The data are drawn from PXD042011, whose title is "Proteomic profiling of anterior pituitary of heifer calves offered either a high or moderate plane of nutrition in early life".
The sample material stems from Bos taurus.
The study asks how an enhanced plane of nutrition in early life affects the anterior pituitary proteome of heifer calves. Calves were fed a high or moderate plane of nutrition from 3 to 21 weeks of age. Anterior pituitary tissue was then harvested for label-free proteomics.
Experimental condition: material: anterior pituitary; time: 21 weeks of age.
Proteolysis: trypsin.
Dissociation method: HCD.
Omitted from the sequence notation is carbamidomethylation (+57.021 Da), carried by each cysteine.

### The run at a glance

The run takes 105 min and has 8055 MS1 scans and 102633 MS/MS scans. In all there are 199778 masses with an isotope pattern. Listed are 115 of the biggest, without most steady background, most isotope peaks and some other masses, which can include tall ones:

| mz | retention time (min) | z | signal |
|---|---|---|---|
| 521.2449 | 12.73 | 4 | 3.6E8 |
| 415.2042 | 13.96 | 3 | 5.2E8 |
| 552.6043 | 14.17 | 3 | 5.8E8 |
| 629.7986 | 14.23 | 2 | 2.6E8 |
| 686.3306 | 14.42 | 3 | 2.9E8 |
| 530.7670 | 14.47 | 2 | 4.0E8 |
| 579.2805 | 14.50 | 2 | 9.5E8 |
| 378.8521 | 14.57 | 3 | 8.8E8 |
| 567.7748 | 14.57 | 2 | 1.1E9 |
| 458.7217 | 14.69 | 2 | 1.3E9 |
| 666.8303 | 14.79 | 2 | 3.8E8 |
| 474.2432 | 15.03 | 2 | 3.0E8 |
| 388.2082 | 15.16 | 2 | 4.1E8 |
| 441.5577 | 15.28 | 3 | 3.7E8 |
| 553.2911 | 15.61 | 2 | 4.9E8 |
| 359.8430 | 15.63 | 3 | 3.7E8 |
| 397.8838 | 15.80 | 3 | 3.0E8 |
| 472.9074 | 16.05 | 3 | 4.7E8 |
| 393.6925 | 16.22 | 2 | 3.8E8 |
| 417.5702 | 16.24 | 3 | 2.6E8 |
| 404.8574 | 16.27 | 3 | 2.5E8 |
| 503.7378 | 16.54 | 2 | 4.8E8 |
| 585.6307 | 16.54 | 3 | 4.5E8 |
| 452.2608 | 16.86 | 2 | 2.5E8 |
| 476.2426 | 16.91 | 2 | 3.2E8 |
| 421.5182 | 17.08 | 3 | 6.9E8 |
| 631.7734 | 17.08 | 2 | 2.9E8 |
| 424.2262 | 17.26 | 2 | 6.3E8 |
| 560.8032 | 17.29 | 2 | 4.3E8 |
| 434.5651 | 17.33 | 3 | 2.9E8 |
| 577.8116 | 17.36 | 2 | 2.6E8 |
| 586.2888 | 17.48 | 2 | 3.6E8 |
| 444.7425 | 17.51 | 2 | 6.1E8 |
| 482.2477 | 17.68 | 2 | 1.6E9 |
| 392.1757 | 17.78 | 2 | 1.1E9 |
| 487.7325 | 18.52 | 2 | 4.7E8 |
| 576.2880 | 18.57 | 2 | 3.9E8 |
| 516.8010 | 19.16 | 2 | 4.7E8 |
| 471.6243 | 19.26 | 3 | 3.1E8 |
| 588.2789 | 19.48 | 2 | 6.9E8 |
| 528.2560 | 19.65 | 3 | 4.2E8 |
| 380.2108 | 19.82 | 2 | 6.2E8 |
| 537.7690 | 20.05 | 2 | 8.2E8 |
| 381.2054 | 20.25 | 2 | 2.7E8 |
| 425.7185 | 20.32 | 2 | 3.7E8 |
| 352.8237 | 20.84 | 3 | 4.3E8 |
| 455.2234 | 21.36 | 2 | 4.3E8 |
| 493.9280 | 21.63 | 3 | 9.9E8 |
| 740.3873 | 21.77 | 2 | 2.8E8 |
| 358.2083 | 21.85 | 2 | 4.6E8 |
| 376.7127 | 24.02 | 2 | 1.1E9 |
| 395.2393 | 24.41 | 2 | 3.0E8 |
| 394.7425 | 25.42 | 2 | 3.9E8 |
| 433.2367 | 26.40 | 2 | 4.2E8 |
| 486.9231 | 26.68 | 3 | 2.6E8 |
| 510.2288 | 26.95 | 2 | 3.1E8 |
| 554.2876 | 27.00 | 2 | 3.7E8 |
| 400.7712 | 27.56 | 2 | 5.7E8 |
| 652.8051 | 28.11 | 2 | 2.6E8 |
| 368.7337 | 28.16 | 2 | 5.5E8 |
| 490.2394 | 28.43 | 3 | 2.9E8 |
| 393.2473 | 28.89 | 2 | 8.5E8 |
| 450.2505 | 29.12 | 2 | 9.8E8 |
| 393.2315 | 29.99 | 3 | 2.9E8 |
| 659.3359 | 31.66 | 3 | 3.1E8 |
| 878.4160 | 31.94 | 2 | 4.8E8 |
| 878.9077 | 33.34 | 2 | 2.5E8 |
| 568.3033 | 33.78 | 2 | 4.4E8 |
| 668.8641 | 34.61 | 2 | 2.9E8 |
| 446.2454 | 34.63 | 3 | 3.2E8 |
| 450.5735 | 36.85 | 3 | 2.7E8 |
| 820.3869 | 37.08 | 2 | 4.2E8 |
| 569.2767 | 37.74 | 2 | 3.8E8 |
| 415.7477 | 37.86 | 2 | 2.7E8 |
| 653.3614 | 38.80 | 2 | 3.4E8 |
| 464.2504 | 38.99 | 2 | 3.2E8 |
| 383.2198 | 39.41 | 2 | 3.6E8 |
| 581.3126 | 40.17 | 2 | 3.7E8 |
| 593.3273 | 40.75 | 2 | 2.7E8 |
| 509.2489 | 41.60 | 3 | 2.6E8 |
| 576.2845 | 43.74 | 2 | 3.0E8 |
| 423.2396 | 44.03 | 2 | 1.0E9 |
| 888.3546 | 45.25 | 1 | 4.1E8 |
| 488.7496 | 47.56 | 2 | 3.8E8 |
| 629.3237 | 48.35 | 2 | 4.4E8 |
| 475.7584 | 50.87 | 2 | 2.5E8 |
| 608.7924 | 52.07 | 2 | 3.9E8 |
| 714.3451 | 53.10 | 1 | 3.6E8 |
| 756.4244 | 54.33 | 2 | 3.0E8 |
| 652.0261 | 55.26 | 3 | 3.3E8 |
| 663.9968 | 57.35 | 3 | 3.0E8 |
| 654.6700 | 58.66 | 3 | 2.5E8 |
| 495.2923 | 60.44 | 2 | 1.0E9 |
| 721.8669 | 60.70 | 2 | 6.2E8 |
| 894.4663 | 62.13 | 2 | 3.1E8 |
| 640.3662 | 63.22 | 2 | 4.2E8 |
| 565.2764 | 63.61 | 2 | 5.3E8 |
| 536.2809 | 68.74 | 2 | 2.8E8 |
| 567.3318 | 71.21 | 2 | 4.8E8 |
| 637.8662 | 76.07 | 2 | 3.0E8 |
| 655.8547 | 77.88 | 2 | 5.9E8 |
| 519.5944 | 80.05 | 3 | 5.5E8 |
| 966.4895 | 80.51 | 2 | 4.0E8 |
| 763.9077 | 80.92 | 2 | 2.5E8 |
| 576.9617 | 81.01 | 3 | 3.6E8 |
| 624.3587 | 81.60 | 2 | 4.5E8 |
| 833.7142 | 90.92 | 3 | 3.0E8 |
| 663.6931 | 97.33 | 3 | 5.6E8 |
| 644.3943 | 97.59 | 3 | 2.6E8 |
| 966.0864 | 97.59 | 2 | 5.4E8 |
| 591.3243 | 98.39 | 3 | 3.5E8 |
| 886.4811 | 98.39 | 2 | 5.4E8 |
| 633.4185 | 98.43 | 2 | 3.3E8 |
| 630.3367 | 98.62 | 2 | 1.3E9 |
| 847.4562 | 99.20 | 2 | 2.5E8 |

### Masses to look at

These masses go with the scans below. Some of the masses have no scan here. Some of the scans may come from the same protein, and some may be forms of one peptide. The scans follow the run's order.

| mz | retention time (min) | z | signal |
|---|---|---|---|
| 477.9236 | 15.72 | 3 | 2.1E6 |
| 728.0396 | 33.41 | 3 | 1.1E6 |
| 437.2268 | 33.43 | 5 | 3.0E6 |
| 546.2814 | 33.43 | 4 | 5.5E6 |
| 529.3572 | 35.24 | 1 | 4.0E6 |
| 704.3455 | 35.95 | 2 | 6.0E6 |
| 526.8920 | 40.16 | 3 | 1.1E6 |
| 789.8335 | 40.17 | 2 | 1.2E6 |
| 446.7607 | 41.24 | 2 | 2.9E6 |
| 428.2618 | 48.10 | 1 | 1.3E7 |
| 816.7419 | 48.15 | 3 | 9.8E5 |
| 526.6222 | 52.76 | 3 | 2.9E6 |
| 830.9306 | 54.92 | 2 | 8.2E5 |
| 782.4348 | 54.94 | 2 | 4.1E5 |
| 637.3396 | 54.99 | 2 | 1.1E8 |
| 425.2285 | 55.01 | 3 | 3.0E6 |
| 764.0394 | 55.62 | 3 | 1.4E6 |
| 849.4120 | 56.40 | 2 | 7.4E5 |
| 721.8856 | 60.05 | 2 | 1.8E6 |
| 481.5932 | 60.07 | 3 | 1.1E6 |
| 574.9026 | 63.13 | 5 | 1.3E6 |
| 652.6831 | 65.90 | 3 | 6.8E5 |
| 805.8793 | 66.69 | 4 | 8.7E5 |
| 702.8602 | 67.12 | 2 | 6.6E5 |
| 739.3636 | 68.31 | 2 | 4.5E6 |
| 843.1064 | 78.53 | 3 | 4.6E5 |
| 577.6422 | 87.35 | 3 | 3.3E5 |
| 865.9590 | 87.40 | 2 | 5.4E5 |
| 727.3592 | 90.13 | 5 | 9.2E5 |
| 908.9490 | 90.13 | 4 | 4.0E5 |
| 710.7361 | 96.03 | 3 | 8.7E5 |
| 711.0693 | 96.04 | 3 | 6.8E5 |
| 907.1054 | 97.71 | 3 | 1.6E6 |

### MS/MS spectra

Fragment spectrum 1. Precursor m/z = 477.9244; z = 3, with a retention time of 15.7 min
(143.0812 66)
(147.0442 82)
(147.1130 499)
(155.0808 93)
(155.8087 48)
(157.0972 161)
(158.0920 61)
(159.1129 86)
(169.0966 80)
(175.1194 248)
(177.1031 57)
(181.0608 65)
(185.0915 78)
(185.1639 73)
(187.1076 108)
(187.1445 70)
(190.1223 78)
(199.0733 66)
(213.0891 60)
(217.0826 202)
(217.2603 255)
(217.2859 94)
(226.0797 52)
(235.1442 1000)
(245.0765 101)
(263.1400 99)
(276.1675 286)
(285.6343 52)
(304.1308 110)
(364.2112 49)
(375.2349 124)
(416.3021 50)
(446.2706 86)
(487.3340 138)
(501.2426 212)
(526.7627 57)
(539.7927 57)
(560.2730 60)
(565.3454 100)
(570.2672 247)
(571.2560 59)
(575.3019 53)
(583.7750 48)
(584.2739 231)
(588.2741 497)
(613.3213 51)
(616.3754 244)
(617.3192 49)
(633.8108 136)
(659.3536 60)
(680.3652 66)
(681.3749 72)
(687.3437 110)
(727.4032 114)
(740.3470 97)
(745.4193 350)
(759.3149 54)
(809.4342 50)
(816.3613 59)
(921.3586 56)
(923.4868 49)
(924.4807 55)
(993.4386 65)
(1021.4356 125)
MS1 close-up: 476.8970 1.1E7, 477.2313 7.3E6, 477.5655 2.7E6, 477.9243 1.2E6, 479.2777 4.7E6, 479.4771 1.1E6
Fragment matches: y1 (147.11), y3 (416.30), y4 (487.33), y5 (616.38), y6 (745.42), b4 (501.24), b5 (588.27), b6 (687.34), y6-18 (727.40), y6-18^2+ (364.21), b5-18 (570.27), b5-18^2+ (285.63)
Putative peptide: RESQSVEEALRK [0.99]
Protein: GMP synthase [glutamine-hydrolyzing] (GMPS, A0A3Q1LUN6)

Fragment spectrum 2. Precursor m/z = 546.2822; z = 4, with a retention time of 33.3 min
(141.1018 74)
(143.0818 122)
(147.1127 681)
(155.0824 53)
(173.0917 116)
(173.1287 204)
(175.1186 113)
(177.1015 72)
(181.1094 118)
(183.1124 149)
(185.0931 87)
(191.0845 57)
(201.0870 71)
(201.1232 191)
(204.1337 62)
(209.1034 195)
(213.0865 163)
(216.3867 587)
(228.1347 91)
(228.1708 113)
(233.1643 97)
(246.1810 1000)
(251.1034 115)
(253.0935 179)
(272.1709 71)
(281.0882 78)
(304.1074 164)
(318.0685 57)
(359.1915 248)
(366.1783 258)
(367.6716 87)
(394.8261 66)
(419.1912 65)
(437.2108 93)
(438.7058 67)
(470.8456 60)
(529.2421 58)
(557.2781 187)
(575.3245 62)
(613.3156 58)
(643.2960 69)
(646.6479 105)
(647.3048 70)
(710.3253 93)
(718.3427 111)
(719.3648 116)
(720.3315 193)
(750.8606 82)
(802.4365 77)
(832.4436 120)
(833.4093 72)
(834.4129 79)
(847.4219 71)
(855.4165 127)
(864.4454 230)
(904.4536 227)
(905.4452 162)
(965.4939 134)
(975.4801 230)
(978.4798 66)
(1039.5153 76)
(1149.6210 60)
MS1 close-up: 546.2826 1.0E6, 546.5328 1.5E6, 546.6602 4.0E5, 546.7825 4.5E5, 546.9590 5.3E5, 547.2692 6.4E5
Fragment matches: y1 (147.11), y2 (246.18), y3^2+ (181.11), y7 (802.44), y8 (965.49), y10 (1149.62), y10^2+ (575.32), b3 (366.18), b4 (437.21), y2-18 (228.17), y13-17^2+ (719.36), y16-18^2+ (864.45), b7-18 (710.33), a2 (201.12)
Putative peptide: IDHAGFSPHAAIYSTRPDVK [0.90]
Protein: Adducin 3 (ADD3, Q08E01)

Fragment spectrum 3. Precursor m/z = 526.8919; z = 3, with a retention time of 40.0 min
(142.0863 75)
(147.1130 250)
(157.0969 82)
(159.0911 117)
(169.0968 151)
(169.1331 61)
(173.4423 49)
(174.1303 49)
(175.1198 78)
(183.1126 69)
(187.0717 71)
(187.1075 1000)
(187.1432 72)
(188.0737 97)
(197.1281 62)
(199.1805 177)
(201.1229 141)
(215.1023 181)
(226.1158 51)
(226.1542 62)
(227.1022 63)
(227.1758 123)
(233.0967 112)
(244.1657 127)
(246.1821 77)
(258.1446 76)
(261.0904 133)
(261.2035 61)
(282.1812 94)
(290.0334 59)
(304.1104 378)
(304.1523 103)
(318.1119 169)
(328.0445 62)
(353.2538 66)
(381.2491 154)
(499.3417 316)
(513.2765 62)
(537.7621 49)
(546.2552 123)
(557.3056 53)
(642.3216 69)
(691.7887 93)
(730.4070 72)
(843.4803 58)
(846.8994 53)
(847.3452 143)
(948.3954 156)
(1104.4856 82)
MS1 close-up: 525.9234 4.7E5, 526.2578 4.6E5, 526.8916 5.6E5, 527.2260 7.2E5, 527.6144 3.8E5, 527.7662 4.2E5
Fragment matches: y1 (147.11), y4 (546.26), y7 (847.35), y8 (948.40), y10 (1104.49), b2 (215.10), a2 (187.11), int(GVT) (258.14), int(MEG) (318.11)
Putative peptide: DVMEGVTADDHMMK [0.90]
Protein: DBIRD complex subunit ZNF326 (ZNF326, F1MJM0)

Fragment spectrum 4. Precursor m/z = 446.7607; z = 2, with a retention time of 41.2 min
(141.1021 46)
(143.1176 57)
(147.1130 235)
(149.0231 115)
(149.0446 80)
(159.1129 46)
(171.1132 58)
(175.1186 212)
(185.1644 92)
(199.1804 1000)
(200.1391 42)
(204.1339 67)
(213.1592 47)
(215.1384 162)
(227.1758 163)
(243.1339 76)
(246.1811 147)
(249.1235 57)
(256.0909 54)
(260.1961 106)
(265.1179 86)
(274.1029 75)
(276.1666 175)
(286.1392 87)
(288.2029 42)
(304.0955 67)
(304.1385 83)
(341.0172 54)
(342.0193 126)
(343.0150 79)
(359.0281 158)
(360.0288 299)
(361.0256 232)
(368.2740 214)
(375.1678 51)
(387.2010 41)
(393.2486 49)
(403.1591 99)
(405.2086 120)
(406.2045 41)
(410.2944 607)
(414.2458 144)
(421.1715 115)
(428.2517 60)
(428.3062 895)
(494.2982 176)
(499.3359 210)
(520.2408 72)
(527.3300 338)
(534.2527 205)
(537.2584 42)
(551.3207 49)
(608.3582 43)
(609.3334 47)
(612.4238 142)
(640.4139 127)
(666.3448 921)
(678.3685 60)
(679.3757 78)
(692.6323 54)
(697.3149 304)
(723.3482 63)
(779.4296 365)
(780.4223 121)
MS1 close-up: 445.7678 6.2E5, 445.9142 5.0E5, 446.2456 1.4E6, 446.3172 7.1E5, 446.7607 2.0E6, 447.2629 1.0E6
Fragment matches: y1 (147.11), y2 (246.18), y3 (393.25), y4 (494.30), y6 (666.34), y7 (779.43), b2 (227.18), a2 (199.18), int(GDT-18) (256.09), int(GDT) (274.10), int(IGD) (286.14), int(GDTF) (421.17)
Putative peptide: IIGDTFVK [0.95]
Protein: GMP synthase [glutamine-hydrolyzing] (GMPS, A0A3Q1LUN6)
Probably co-isolated: RISGLIYEETR, charge 3, m/z 446.25; its peaks: y1 (175.12), y2 (276.17), y3 (405.21), b4 (414.25), b5 (527.33), y4 (534.25), b6 (640.41), y5 (697.31)

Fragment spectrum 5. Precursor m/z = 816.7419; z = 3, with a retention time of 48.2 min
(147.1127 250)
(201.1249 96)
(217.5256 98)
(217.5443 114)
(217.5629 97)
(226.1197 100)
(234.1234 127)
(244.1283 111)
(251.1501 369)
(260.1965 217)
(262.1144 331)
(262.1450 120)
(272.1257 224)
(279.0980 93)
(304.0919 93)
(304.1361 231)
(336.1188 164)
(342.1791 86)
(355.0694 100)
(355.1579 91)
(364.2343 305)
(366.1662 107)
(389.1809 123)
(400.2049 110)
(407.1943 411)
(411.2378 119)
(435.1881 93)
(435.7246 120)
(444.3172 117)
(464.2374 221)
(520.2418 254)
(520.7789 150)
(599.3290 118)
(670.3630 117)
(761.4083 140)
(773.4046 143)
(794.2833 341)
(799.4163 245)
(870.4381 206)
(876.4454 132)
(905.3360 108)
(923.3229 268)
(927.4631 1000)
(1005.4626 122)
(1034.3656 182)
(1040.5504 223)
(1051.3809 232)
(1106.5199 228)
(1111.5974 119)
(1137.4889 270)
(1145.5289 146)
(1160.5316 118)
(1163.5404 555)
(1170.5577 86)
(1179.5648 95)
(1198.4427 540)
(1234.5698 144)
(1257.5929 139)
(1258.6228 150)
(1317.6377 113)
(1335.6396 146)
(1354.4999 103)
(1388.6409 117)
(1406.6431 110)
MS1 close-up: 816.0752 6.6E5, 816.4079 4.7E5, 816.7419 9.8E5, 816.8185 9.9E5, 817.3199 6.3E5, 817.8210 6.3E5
Fragment matches: y1 (147.11), y2 (260.20), y4 (444.32), y7 (761.41), y8 (876.45), y9 (1005.46), y10 (1106.52), y11 (1163.54), y12 (1234.57), y13 (1335.64), y14 (1406.64), b7 (599.33), b8 (670.36), b9 (799.42), b9^2+ (400.20), b10 (870.44), b10^2+ (435.72), b11 (927.46), b11^2+ (464.24), b12 (1040.55), b12^2+ (520.78), b13 (1111.60), y11-18 (1145.53), y13-18 (1317.64), y14-18 (1388.64), int(ATA-18) (226.12), int(ATA) (244.13), int(AAE) (272.13)
Putative peptide: RAAAASAAEAGIATAGTEDSDDALLK at M+2 [0.99]
Protein: 26S proteasome non-ATPase regulatory subunit 4 (PSMD4, Q58DA0)

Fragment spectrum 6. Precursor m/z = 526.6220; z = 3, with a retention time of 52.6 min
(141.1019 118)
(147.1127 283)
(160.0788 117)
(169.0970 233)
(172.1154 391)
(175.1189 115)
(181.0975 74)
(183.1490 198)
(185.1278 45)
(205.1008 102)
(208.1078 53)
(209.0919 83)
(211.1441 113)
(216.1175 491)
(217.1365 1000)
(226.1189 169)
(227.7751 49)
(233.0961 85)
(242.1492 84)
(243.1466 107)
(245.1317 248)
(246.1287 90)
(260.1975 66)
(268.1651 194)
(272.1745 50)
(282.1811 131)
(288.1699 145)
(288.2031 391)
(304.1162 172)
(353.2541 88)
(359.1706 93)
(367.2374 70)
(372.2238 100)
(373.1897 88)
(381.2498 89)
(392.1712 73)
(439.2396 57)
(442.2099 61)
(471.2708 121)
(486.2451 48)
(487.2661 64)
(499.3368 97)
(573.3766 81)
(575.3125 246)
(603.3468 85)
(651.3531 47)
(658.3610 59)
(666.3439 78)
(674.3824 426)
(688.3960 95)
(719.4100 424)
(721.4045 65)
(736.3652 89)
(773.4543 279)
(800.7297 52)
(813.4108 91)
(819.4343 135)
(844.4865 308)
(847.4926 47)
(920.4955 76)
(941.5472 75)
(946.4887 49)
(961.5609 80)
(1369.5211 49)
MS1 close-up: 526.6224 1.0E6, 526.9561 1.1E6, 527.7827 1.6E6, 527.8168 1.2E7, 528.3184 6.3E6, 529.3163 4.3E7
Fragment matches: y1 (147.11), y2 (260.20), y7 (719.41), y8 (847.49), y9 (961.56), y11^2+ (603.35), b2 (245.13), b3 (373.19), y12-18^2+ (658.36), a2 (217.14), int(PFN) (359.17), int(PFNK) (487.27)
Putative peptide: MIQPFNKPGGTFIK [0.99]
Protein: DBIRD complex subunit ZNF326 (ZNF326, F1MJM0)

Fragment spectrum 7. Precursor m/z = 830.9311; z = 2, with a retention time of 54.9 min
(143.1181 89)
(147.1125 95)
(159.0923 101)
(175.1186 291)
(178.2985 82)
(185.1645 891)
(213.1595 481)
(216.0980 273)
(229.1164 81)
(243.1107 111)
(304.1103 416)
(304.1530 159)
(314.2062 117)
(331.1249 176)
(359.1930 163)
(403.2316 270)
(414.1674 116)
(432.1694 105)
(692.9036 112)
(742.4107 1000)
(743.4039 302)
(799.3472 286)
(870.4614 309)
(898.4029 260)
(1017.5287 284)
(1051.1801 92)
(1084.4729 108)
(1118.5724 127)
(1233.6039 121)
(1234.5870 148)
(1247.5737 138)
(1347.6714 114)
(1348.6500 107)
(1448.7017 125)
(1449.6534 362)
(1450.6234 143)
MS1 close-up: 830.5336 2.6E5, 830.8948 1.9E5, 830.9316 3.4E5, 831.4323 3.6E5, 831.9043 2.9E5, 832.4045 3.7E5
Fragment matches: y1 (175.12), y3 (403.23), y6 (742.41), y7 (870.46), y8 (1017.53), y9 (1118.57), y10 (1233.60), y11 (1347.67), y12 (1448.70), b2 (213.16), b3 (314.21), a2 (185.16), int(TN) (216.10), int(VE) (229.12), int(TND) (331.12), int(TNDT) (432.17)
Putative peptide: LVTNDTFQPEIVER [0.99]
Protein: Erbin (ERBIN, E1BKT3)

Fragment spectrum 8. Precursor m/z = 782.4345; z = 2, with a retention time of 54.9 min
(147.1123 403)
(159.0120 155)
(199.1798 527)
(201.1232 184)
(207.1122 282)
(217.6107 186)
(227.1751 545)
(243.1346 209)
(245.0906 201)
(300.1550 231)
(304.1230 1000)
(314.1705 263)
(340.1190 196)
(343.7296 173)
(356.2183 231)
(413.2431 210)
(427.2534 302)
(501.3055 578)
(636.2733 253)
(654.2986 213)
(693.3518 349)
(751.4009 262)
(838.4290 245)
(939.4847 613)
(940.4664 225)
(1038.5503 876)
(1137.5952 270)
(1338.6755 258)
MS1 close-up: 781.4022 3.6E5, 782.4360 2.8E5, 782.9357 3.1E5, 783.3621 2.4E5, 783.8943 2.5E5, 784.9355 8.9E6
Fragment matches: y1 (147.11), y5 (501.31), y7 (751.40), y8 (838.43), y9 (939.48), y10 (1038.55), y11 (1137.60), b2 (227.18), b3 (356.22), b4 (427.25), a2 (199.18), int(VT) (201.12), int(LE) (243.13), int(EAV) (300.16), int(LEA) (314.17)
Putative peptide: ILEAVVTSSYPASVK [0.99]
Protein: Ubiquitin specific peptidase 35 (USP35, A0AAA9SJC0)

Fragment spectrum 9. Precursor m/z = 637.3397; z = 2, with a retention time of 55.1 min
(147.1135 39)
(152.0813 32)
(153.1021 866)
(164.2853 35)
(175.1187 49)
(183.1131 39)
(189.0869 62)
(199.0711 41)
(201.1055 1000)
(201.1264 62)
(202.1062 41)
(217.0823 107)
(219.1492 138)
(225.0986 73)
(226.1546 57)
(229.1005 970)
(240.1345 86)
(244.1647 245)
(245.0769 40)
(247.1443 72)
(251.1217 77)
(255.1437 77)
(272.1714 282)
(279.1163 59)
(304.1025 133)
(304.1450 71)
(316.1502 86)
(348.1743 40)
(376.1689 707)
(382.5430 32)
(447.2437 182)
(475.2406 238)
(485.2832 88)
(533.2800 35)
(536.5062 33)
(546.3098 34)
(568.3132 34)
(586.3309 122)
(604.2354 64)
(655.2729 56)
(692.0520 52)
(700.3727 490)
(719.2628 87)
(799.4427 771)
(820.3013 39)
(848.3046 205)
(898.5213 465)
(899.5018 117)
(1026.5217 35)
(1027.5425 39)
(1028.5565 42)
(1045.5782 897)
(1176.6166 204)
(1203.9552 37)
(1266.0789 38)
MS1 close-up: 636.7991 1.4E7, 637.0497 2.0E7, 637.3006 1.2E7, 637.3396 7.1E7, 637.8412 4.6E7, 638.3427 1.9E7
Fragment matches: y1 (175.12), y2 (272.17), y4 (485.28), y5 (586.33), y6 (700.37), y7 (799.44), y9 (1045.58), y10 (1176.62), b2 (229.10), b3 (376.17), b4 (475.24), y2-17 (255.14), y9-17 (1028.56), a2 (201.11), a3 (348.17), a4 (447.24), int(FV-28) (219.15), int(FV) (247.14), int(MF-28) (251.12), int(MF) (279.12), a2 isotope (202.11)
Putative peptide: PMFVVNTNVPR [0.99]
Protein: Macrophage migration inhibitory factor (MIF, P80177)

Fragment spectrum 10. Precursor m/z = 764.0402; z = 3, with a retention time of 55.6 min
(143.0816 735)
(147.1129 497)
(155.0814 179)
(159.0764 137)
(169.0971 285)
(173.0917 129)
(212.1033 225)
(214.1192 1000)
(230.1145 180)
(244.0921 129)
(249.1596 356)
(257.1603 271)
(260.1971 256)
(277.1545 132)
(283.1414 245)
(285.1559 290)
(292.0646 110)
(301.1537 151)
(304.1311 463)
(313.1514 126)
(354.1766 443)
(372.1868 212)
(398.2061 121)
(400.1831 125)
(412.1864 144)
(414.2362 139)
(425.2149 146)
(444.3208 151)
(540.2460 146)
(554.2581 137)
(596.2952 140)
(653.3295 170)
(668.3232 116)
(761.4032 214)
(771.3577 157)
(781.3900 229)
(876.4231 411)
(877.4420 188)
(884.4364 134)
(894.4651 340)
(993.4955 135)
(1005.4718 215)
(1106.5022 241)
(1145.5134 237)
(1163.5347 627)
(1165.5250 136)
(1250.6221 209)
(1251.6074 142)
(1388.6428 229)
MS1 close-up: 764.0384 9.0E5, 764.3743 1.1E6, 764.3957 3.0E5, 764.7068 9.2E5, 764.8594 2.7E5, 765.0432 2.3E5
Fragment matches: y1 (147.11), y2 (260.20), y4 (444.32), y7 (761.40), y8 (876.42), y9 (1005.47), y10 (1106.50), y11 (1163.53), y13^2+ (668.32), b2 (143.08), b3 (214.12), b4 (285.16), b5 (372.19), b10 (771.36), b11 (884.44), y11-18 (1145.51), y14-18 (1388.64), b5-18 (354.18), b6-18 (425.21), a4 (257.16), int(AT-18) (155.08), int(AS) (159.08), int(AT) (173.09), int(AAS-18) (212.10), int(AAS) (230.11)
Putative peptide: AAAASAAEAGIATAGTEDSDDALLK [0.99]
Protein: 26S proteasome non-ATPase regulatory subunit 4 (PSMD4, Q58DA0)

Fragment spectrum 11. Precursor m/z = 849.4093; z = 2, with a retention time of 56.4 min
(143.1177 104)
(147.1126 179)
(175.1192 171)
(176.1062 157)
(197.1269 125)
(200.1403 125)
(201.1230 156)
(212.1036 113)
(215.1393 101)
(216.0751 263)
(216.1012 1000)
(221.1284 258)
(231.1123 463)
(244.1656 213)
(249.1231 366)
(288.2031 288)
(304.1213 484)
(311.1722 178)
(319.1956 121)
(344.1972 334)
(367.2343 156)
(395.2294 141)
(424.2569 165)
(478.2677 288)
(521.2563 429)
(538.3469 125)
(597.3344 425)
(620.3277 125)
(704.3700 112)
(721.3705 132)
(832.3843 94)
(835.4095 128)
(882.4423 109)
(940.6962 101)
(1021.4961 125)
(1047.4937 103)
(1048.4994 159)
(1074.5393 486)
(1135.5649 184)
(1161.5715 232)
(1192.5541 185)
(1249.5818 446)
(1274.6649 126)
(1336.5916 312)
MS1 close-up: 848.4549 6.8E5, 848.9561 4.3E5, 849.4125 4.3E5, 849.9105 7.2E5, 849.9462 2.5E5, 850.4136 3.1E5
Fragment matches: y1 (147.11), y3 (319.20), y5 (521.26), y6 (620.33), y7 (721.37), y8 (835.41), y9 (1021.50), y11 (1192.55), y12 (1249.58), y13 (1336.59), b2 (249.12), y2-18 (200.14), y2-17 (201.12), b2-18 (231.11), b3-18 (344.20), a2 (221.13)
Putative peptide: FTLSGGNWNTVSDTAK [0.99]
Protein: a variant or close relative of Ribosomal protein S6 kinase (RPS6KA3, A0A3Q1LHD8)

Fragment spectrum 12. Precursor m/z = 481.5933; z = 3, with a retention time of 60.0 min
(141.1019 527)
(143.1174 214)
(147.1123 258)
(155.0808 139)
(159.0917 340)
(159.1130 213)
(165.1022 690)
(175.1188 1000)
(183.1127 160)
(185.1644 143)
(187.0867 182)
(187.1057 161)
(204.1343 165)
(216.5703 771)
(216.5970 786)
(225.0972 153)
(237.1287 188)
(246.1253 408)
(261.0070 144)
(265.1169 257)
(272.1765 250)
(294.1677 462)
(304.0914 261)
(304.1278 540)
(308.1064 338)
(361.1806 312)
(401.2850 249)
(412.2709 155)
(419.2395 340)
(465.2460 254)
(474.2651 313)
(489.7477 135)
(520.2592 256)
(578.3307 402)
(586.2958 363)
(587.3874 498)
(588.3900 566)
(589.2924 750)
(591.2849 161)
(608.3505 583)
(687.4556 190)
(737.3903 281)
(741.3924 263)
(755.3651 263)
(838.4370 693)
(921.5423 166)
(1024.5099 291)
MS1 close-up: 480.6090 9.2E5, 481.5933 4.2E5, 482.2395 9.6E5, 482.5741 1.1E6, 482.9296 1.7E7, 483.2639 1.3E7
Fragment matches: y1 (175.12), y3 (361.18), y4 (474.27), y5 (589.29), b4 (465.25), b5 (578.33), b6 (741.39)
Putative peptide: HVEVIYIDIADR [0.99]
Protein: Phosphatidylinositol transfer protein alpha isoform (PITPNA, Q2HJ54)

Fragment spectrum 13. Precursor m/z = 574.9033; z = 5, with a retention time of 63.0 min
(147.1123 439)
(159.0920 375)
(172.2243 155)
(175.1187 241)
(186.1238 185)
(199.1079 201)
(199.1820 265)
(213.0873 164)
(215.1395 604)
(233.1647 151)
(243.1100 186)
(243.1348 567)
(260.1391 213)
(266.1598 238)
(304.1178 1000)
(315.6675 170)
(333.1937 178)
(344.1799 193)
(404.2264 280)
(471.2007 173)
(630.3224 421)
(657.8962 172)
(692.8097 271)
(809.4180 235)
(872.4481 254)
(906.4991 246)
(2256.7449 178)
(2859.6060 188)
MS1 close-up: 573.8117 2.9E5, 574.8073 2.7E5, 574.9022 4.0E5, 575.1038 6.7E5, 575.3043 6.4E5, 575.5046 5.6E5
Fragment matches: y1 (147.11), y2 (333.19), y3 (404.23), y5 (630.32), y5^2+ (315.67), y7 (872.45), b2 (243.13), b3 (344.18), a2 (215.14), int(PD) (213.09), int(HK) (266.16), immonium W (159.09)
Putative peptide: IETWHKPDLGTLENVHKLEPEAWK [0.90]
Protein: Phosphatidylinositol transfer protein alpha isoform (PITPNA, Q2HJ54)

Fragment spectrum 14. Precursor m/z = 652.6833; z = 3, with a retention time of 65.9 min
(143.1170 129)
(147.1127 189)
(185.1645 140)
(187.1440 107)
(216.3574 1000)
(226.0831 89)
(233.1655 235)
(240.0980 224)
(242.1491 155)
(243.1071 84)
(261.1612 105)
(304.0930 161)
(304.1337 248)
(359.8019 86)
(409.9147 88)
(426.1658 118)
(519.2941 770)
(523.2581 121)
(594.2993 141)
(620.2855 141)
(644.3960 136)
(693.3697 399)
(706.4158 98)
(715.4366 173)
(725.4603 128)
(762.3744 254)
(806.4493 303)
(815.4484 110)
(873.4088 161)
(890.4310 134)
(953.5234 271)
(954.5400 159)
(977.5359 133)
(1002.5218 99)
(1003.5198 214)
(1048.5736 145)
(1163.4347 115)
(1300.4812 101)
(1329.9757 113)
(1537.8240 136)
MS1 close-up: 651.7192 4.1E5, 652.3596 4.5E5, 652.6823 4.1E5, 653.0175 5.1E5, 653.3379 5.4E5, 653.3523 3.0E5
Fragment matches: y1 (147.11), y5 (519.29), y7 (762.37), y8 (890.43), y9 (1003.52), b5 (523.26), b6 (594.30), b7 (693.37), b8 (806.45), b9 (953.52), y8-17 (873.41), b10-18 (1048.57), a2 (143.12), int(LF-28) (233.17), int(LQ) (242.15), int(QN) (243.11), int(LF) (261.16)
Putative peptide: AVHNTAVLFLQNEPGFAK [0.99]
Protein: mRNA (2'-O-methyladenosine-N(6)-)-methyltransferase (PCIF1, F1MJ19)

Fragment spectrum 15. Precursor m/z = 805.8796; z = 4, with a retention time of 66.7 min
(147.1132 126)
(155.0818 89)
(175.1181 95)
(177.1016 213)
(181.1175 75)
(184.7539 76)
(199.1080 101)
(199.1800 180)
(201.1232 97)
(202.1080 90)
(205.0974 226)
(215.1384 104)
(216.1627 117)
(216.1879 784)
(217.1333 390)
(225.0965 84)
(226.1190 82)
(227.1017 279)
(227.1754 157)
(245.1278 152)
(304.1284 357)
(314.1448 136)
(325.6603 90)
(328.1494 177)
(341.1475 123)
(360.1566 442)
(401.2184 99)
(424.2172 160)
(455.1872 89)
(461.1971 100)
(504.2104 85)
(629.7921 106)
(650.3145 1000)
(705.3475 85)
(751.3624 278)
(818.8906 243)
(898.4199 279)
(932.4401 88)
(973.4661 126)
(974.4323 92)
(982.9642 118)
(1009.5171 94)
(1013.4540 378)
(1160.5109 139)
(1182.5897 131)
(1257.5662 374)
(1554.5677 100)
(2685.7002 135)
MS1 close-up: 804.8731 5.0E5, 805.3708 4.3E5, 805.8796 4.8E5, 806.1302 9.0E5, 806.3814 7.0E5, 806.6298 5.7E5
Fragment matches: y1 (147.11), y3 (424.22), y5 (650.31), y5^2+ (325.66), y6 (751.36), y7 (898.42), y8 (1013.45), y9 (1160.51), y10 (1257.57), b5 (314.14), b12 (1182.59), b16^2+ (818.89), b4-18 (225.10), b19-18^2+ (973.47), int(TPE) (328.15), int(PFD) (360.16), int(PENN) (455.19), int(PENY) (504.21)
Putative peptide: GAGGALFVHRDTPENNPETPFDFTPENYK [0.90]
Protein: NADH dehydrogenase [ubiquinone] flavoprotein 2, mitochondrial (NDUFV2, P04394)

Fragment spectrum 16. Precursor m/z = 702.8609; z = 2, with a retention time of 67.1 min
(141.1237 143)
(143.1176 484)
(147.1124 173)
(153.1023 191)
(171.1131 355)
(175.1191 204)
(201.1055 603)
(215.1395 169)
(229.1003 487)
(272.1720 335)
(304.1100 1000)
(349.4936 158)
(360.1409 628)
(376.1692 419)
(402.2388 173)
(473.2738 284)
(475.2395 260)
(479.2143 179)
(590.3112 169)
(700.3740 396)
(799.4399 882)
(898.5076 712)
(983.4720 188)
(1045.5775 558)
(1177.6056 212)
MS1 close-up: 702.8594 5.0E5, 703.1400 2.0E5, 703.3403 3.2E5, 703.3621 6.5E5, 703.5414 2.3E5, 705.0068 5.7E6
Against scan 9, this peptide measures about 131.04 Da heavier. Recurring here: that scan's y1, y2, y6, y7 and y9. Moved by the same mass: that scan's b2 to 360.14 (b3 here).
Fragment matches: y1 (175.12), y2 (272.17), y6 (700.37), y7 (799.44), y8 (898.51), y9 (1045.58), b2 (229.10), b3 (360.14), a2 (201.11), int(PMF) (376.17), int(PMFV) (475.24)
Putative peptide: MPMFVVNTNVPR [0.99]
Protein: Macrophage migration inhibitory factor (MIF, P80177)

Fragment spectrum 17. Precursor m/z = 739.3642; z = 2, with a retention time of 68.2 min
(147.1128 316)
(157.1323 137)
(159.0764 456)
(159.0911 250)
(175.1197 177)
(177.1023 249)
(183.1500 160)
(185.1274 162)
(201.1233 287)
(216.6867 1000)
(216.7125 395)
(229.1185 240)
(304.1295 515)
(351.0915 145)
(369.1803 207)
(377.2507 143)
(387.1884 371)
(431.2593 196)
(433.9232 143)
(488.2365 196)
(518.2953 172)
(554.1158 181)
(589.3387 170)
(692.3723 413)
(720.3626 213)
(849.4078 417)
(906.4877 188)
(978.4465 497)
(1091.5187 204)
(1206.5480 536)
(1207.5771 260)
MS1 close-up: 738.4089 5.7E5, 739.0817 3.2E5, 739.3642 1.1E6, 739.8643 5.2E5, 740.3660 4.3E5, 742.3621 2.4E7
Fragment matches: y1 (147.11), y4 (431.26), y5 (518.30), y6 (589.34), y7 (720.36), y8 (849.41), y9 (978.45), y10 (1091.52), y11 (1206.55), b2 (159.08), b4 (387.19), b4-18 (369.18), int(AI-28) (157.13), int(AI) (185.13), int(ID-28) (201.12), int(ID) (229.12)
Putative peptide: SAIDLEEMASGLNK [0.99]
Protein: Signal recognition particle subunit SRP54 (SRP54, Q2T9U1)

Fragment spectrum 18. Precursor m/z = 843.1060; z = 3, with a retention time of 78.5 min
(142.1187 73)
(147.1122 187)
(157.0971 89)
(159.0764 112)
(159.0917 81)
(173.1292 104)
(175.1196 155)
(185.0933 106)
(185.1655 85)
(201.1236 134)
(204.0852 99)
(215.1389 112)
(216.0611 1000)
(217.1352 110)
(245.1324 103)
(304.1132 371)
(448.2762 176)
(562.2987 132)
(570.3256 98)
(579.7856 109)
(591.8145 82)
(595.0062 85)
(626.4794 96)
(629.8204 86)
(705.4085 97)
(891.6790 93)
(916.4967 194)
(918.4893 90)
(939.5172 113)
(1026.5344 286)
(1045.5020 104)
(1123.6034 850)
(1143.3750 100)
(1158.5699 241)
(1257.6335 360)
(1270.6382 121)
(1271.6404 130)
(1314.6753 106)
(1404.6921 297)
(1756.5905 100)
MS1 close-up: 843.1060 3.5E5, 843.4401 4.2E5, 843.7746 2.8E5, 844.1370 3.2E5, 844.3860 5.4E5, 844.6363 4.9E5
Fragment matches: y1 (147.11), y4 (448.28), y7 (705.41), y9 (939.52), y10 (1026.53), y11 (1123.60), y11^2+ (562.30), y12 (1270.64), b2 (159.08), b11 (1158.57), b11^2+ (579.79), b12 (1257.63), b13 (1404.69), int(SI-28) (173.13), int(SI) (201.12), int(IT) (215.14), y12 isotope (1271.64)
Putative peptide: SATGNSILREEVFPSSFSAVSITK [0.90]
Protein: GTPase, IMAP family member 4 (GIMAP4, A0AAF6DMA5)

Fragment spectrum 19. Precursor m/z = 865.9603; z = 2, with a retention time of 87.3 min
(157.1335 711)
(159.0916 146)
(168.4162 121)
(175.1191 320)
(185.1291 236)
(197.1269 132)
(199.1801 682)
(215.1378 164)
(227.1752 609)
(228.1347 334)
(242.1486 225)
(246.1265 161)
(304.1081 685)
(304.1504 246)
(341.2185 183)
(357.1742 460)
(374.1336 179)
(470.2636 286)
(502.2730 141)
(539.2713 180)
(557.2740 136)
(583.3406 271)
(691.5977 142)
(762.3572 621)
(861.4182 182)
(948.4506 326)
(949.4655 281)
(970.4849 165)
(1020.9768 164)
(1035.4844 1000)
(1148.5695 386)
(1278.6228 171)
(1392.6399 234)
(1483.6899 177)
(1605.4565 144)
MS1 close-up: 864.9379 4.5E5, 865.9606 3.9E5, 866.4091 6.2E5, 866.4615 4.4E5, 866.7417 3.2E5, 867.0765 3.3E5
Fragment matches: y1 (175.12), y5 (502.27), y7 (762.36), y8 (861.42), y9 (948.45), y10 (1035.48), y11 (1148.57), b2 (227.18), b5 (583.34), a2 (199.18), int(IN) (228.13), int(IIN) (341.22), int(INE) (357.17)
Putative peptide: LIINELSSVMEANAAR [0.99]
Protein: Importin 9 (IPO9, G5E567)

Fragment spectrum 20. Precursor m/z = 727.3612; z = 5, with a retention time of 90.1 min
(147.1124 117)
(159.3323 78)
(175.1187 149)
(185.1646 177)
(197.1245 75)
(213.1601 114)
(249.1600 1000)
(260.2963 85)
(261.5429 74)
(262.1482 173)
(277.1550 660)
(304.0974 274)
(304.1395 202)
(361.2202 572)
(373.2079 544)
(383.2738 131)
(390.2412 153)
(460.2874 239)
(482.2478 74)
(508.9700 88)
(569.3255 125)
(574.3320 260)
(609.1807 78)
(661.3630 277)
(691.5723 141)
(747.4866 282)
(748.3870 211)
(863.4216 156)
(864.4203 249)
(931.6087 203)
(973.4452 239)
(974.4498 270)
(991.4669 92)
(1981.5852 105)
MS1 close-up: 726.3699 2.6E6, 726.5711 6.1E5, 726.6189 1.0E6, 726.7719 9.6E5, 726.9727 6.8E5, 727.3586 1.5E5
Fragment matches: y1 (175.12), y2 (262.15), y3 (361.22), y4 (460.29), y5 (574.33), y6 (661.36), y7 (748.39), y8 (863.42), y9 (991.47), b2 (277.16), b3 (390.24), y9-17 (974.45), y15-17^2+ (864.42), a2 (249.16), int(LV-28) (185.16), int(LV) (213.16)
Putative peptide: LYLVFPHDSSALSSSFHHLQLFDQDSSNVVSR [0.90]
Protein: TBC1 domain family member 17 (TBC1D17, F1N196)
Probably co-isolated: RILPPGLLAYLDSSDPVPEK, charge 3, m/z 727.40; its peaks: y1 (147.11), y3 (373.21), b3 (383.27), y5 (569.33), b7 (747.49), b9 (931.61), y9 (973.45)

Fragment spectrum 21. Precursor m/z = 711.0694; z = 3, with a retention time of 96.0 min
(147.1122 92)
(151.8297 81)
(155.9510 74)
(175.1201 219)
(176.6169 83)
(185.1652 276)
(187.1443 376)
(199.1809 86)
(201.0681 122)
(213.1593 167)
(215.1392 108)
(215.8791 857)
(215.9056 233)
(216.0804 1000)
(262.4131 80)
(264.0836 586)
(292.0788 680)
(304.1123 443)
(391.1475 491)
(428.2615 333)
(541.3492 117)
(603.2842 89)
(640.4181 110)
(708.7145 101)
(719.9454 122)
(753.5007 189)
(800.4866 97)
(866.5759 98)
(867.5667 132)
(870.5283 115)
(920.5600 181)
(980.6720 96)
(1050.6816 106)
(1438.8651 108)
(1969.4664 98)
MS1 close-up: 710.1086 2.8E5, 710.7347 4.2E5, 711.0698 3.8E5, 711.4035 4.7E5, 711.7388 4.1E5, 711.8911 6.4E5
Fragment matches: y1 (175.12), y4 (428.26), y5 (541.35), y6 (640.42), y7 (753.50), y8 (866.58), y14 (1438.87), y14^2+ (719.95), y17^2+ (870.53), b2 (292.08), b3 (391.15), a2 (264.08)
Putative peptide: CMVLTSPGPHALLLVIPVGR at M+1 [0.90]
Protein: GTPase, IMAP family member 4 (GIMAP4, A0AAF6DMA5)

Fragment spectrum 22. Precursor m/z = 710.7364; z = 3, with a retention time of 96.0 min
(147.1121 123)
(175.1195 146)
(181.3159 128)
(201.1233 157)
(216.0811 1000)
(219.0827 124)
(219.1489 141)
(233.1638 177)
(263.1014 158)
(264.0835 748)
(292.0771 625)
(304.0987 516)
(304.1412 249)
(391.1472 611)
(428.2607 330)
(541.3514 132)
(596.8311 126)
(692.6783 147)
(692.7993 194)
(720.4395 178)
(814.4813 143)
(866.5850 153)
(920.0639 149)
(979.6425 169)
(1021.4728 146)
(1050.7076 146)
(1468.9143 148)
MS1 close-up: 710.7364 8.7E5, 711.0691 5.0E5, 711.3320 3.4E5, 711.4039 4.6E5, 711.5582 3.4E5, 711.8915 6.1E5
Fragment matches: y1 (175.12), y4 (428.26), y5 (541.35), y8 (866.59), y10 (1050.71), y18^2+ (920.06), b2 (292.08), b3 (391.15), a2 (264.08)
Putative peptide: CMVLTSPGPHALLLVIPVGR [0.90]
Protein: GTPase, IMAP family member 4 (GIMAP4, A0AAF6DMA5)

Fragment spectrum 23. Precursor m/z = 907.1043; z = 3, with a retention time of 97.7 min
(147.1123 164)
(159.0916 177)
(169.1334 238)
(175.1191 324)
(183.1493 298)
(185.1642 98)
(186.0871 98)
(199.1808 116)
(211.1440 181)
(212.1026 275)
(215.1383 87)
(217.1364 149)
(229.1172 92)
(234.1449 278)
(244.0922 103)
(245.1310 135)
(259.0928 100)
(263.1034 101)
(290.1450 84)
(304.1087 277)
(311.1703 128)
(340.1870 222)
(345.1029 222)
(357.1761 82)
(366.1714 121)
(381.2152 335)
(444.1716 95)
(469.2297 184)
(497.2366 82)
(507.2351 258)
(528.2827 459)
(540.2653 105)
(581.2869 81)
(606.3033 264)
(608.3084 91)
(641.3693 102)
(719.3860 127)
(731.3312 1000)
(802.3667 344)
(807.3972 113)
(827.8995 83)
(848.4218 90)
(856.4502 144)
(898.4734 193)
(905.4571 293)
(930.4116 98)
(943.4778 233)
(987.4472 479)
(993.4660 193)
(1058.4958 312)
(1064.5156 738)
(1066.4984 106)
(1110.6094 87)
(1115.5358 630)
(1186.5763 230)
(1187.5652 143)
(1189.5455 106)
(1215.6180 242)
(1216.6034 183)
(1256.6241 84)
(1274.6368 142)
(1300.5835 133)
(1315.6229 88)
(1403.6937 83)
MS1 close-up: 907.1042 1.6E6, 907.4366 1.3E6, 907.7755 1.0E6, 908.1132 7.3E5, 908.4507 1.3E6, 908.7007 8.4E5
Fragment matches: y1 (147.11), y2 (234.14), y3 (381.22), y4 (528.28), y5 (641.37), y7 (856.45), y8 (943.48), y9 (1058.50), y10 (1115.54), y11 (1186.58), y12 (1315.62), y15^2+ (827.90), b3 (345.10), b4 (444.17), b7 (807.40), b8 (993.47), b8^2+ (497.24), b9 (1064.52), b10^2+ (581.29), b11 (1274.64), b12 (1403.69), b11-18 (1256.62), int(AGD) (244.09), int(PIE) (340.19), int(PIEE) (469.23), int(PIEEA) (540.27), immonium W (159.09)
Putative peptide: DNDVLLHWAPIEEAGDSSQIFFSK at M+1 [0.99]
Protein: TBC1 domain family member 17 (TBC1D17, F1N196)

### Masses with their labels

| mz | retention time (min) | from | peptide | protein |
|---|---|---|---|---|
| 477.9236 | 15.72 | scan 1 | RESQSVEEALRK | GMPS |
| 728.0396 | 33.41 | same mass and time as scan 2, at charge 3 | IDHAGFSPHAAIYSTRPDVK | ADD3 |
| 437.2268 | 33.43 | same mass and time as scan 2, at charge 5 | IDHAGFSPHAAIYSTRPDVK | ADD3 |
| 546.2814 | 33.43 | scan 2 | IDHAGFSPHAAIYSTRPDVK | ADD3 |
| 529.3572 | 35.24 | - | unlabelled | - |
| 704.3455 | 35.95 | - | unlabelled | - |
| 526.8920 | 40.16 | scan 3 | DVMEGVTADDHMMK | ZNF326 |
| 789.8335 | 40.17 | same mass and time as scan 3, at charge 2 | DVMEGVTADDHMMK | ZNF326 |
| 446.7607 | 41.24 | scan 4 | IIGDTFVK | GMPS |
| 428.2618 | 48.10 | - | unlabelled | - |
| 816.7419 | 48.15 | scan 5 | RAAAASAAEAGIATAGTEDSDDALLK at M+2 | PSMD4 |
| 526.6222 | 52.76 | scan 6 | MIQPFNKPGGTFIK | ZNF326 |
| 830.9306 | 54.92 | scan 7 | LVTNDTFQPEIVER | ERBIN |
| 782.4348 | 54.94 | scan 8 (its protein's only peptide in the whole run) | ILEAVVTSSYPASVK | USP35 (rests on one peptide) |
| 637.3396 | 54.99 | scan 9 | PMFVVNTNVPR | MIF |
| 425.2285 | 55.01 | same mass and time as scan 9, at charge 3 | PMFVVNTNVPR | MIF |
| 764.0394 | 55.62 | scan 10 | AAAASAAEAGIATAGTEDSDDALLK | PSMD4 |
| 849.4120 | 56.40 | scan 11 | FTLSGGNWNTVSDTAK | a variant or close relative of RPS6KA3 |
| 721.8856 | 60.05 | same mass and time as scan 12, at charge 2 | HVEVIYIDIADR | PITPNA |
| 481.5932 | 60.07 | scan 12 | HVEVIYIDIADR | PITPNA |
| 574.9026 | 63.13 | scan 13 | IETWHKPDLGTLENVHKLEPEAWK | PITPNA |
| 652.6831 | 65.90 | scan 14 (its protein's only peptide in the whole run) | AVHNTAVLFLQNEPGFAK | PCIF1 (rests on one peptide) |
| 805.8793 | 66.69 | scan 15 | GAGGALFVHRDTPENNPETPFDFTPENYK | NDUFV2 |
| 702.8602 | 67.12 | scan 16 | MPMFVVNTNVPR | MIF |
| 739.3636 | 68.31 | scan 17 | SAIDLEEMASGLNK | SRP54 |
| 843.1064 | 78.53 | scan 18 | SATGNSILREEVFPSSFSAVSITK | GIMAP4 |
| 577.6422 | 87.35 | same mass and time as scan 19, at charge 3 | LIINELSSVMEANAAR | IPO9 |
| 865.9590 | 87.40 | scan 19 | LIINELSSVMEANAAR | IPO9 |
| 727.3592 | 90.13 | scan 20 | LYLVFPHDSSALSSSFHHLQLFDQDSSNVVSR | TBC1D17 |
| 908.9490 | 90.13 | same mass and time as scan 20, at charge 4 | LYLVFPHDSSALSSSFHHLQLFDQDSSNVVSR | TBC1D17 |
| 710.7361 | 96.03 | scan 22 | CMVLTSPGPHALLLVIPVGR | GIMAP4 |
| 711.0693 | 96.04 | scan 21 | CMVLTSPGPHALLLVIPVGR at M+1 | GIMAP4 |
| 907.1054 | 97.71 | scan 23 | DNDVLLHWAPIEEAGDSSQIFFSK at M+1 | TBC1D17 |

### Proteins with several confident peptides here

- Scans 1 and 4: 2 peptides of GMP synthase [glutamine-hydrolyzing] (GMPS, A0A3Q1LUN6). These scans cover residues 299-310 and 360-367 of its 714 residues.
- Scans 3 and 6: 2 peptides of DBIRD complex subunit ZNF326 (ZNF326, F1MJM0). These scans cover residues 241-254 and 388-401 of its 579 residues.
- Scans 5 and 10: 2 peptides of 26S proteasome non-ATPase regulatory subunit 4 (PSMD4, Q58DA0). These scans cover residues 237-262 of its 382 residues.
- Scans 9 and 16: 2 peptides of Macrophage migration inhibitory factor (MIF, P80177). These scans cover residues 1-12 of its 115 residues.
- Scans 12 and 13: 2 peptides of Phosphatidylinositol transfer protein alpha isoform (PITPNA, Q2HJ54). These scans cover residues 111-146 of its 270 residues.
- Scans 18, 21 and 22: 2 peptides of GTPase, IMAP family member 4 (GIMAP4, A0AAF6DMA5). These scans cover residues 79-102 and 141-160 of its 362 residues.
- Scans 20 and 23: 2 peptides of TBC1 domain family member 17 (TBC1D17, F1N196). These scans cover residues 41-64 and 183-214 of its 652 residues.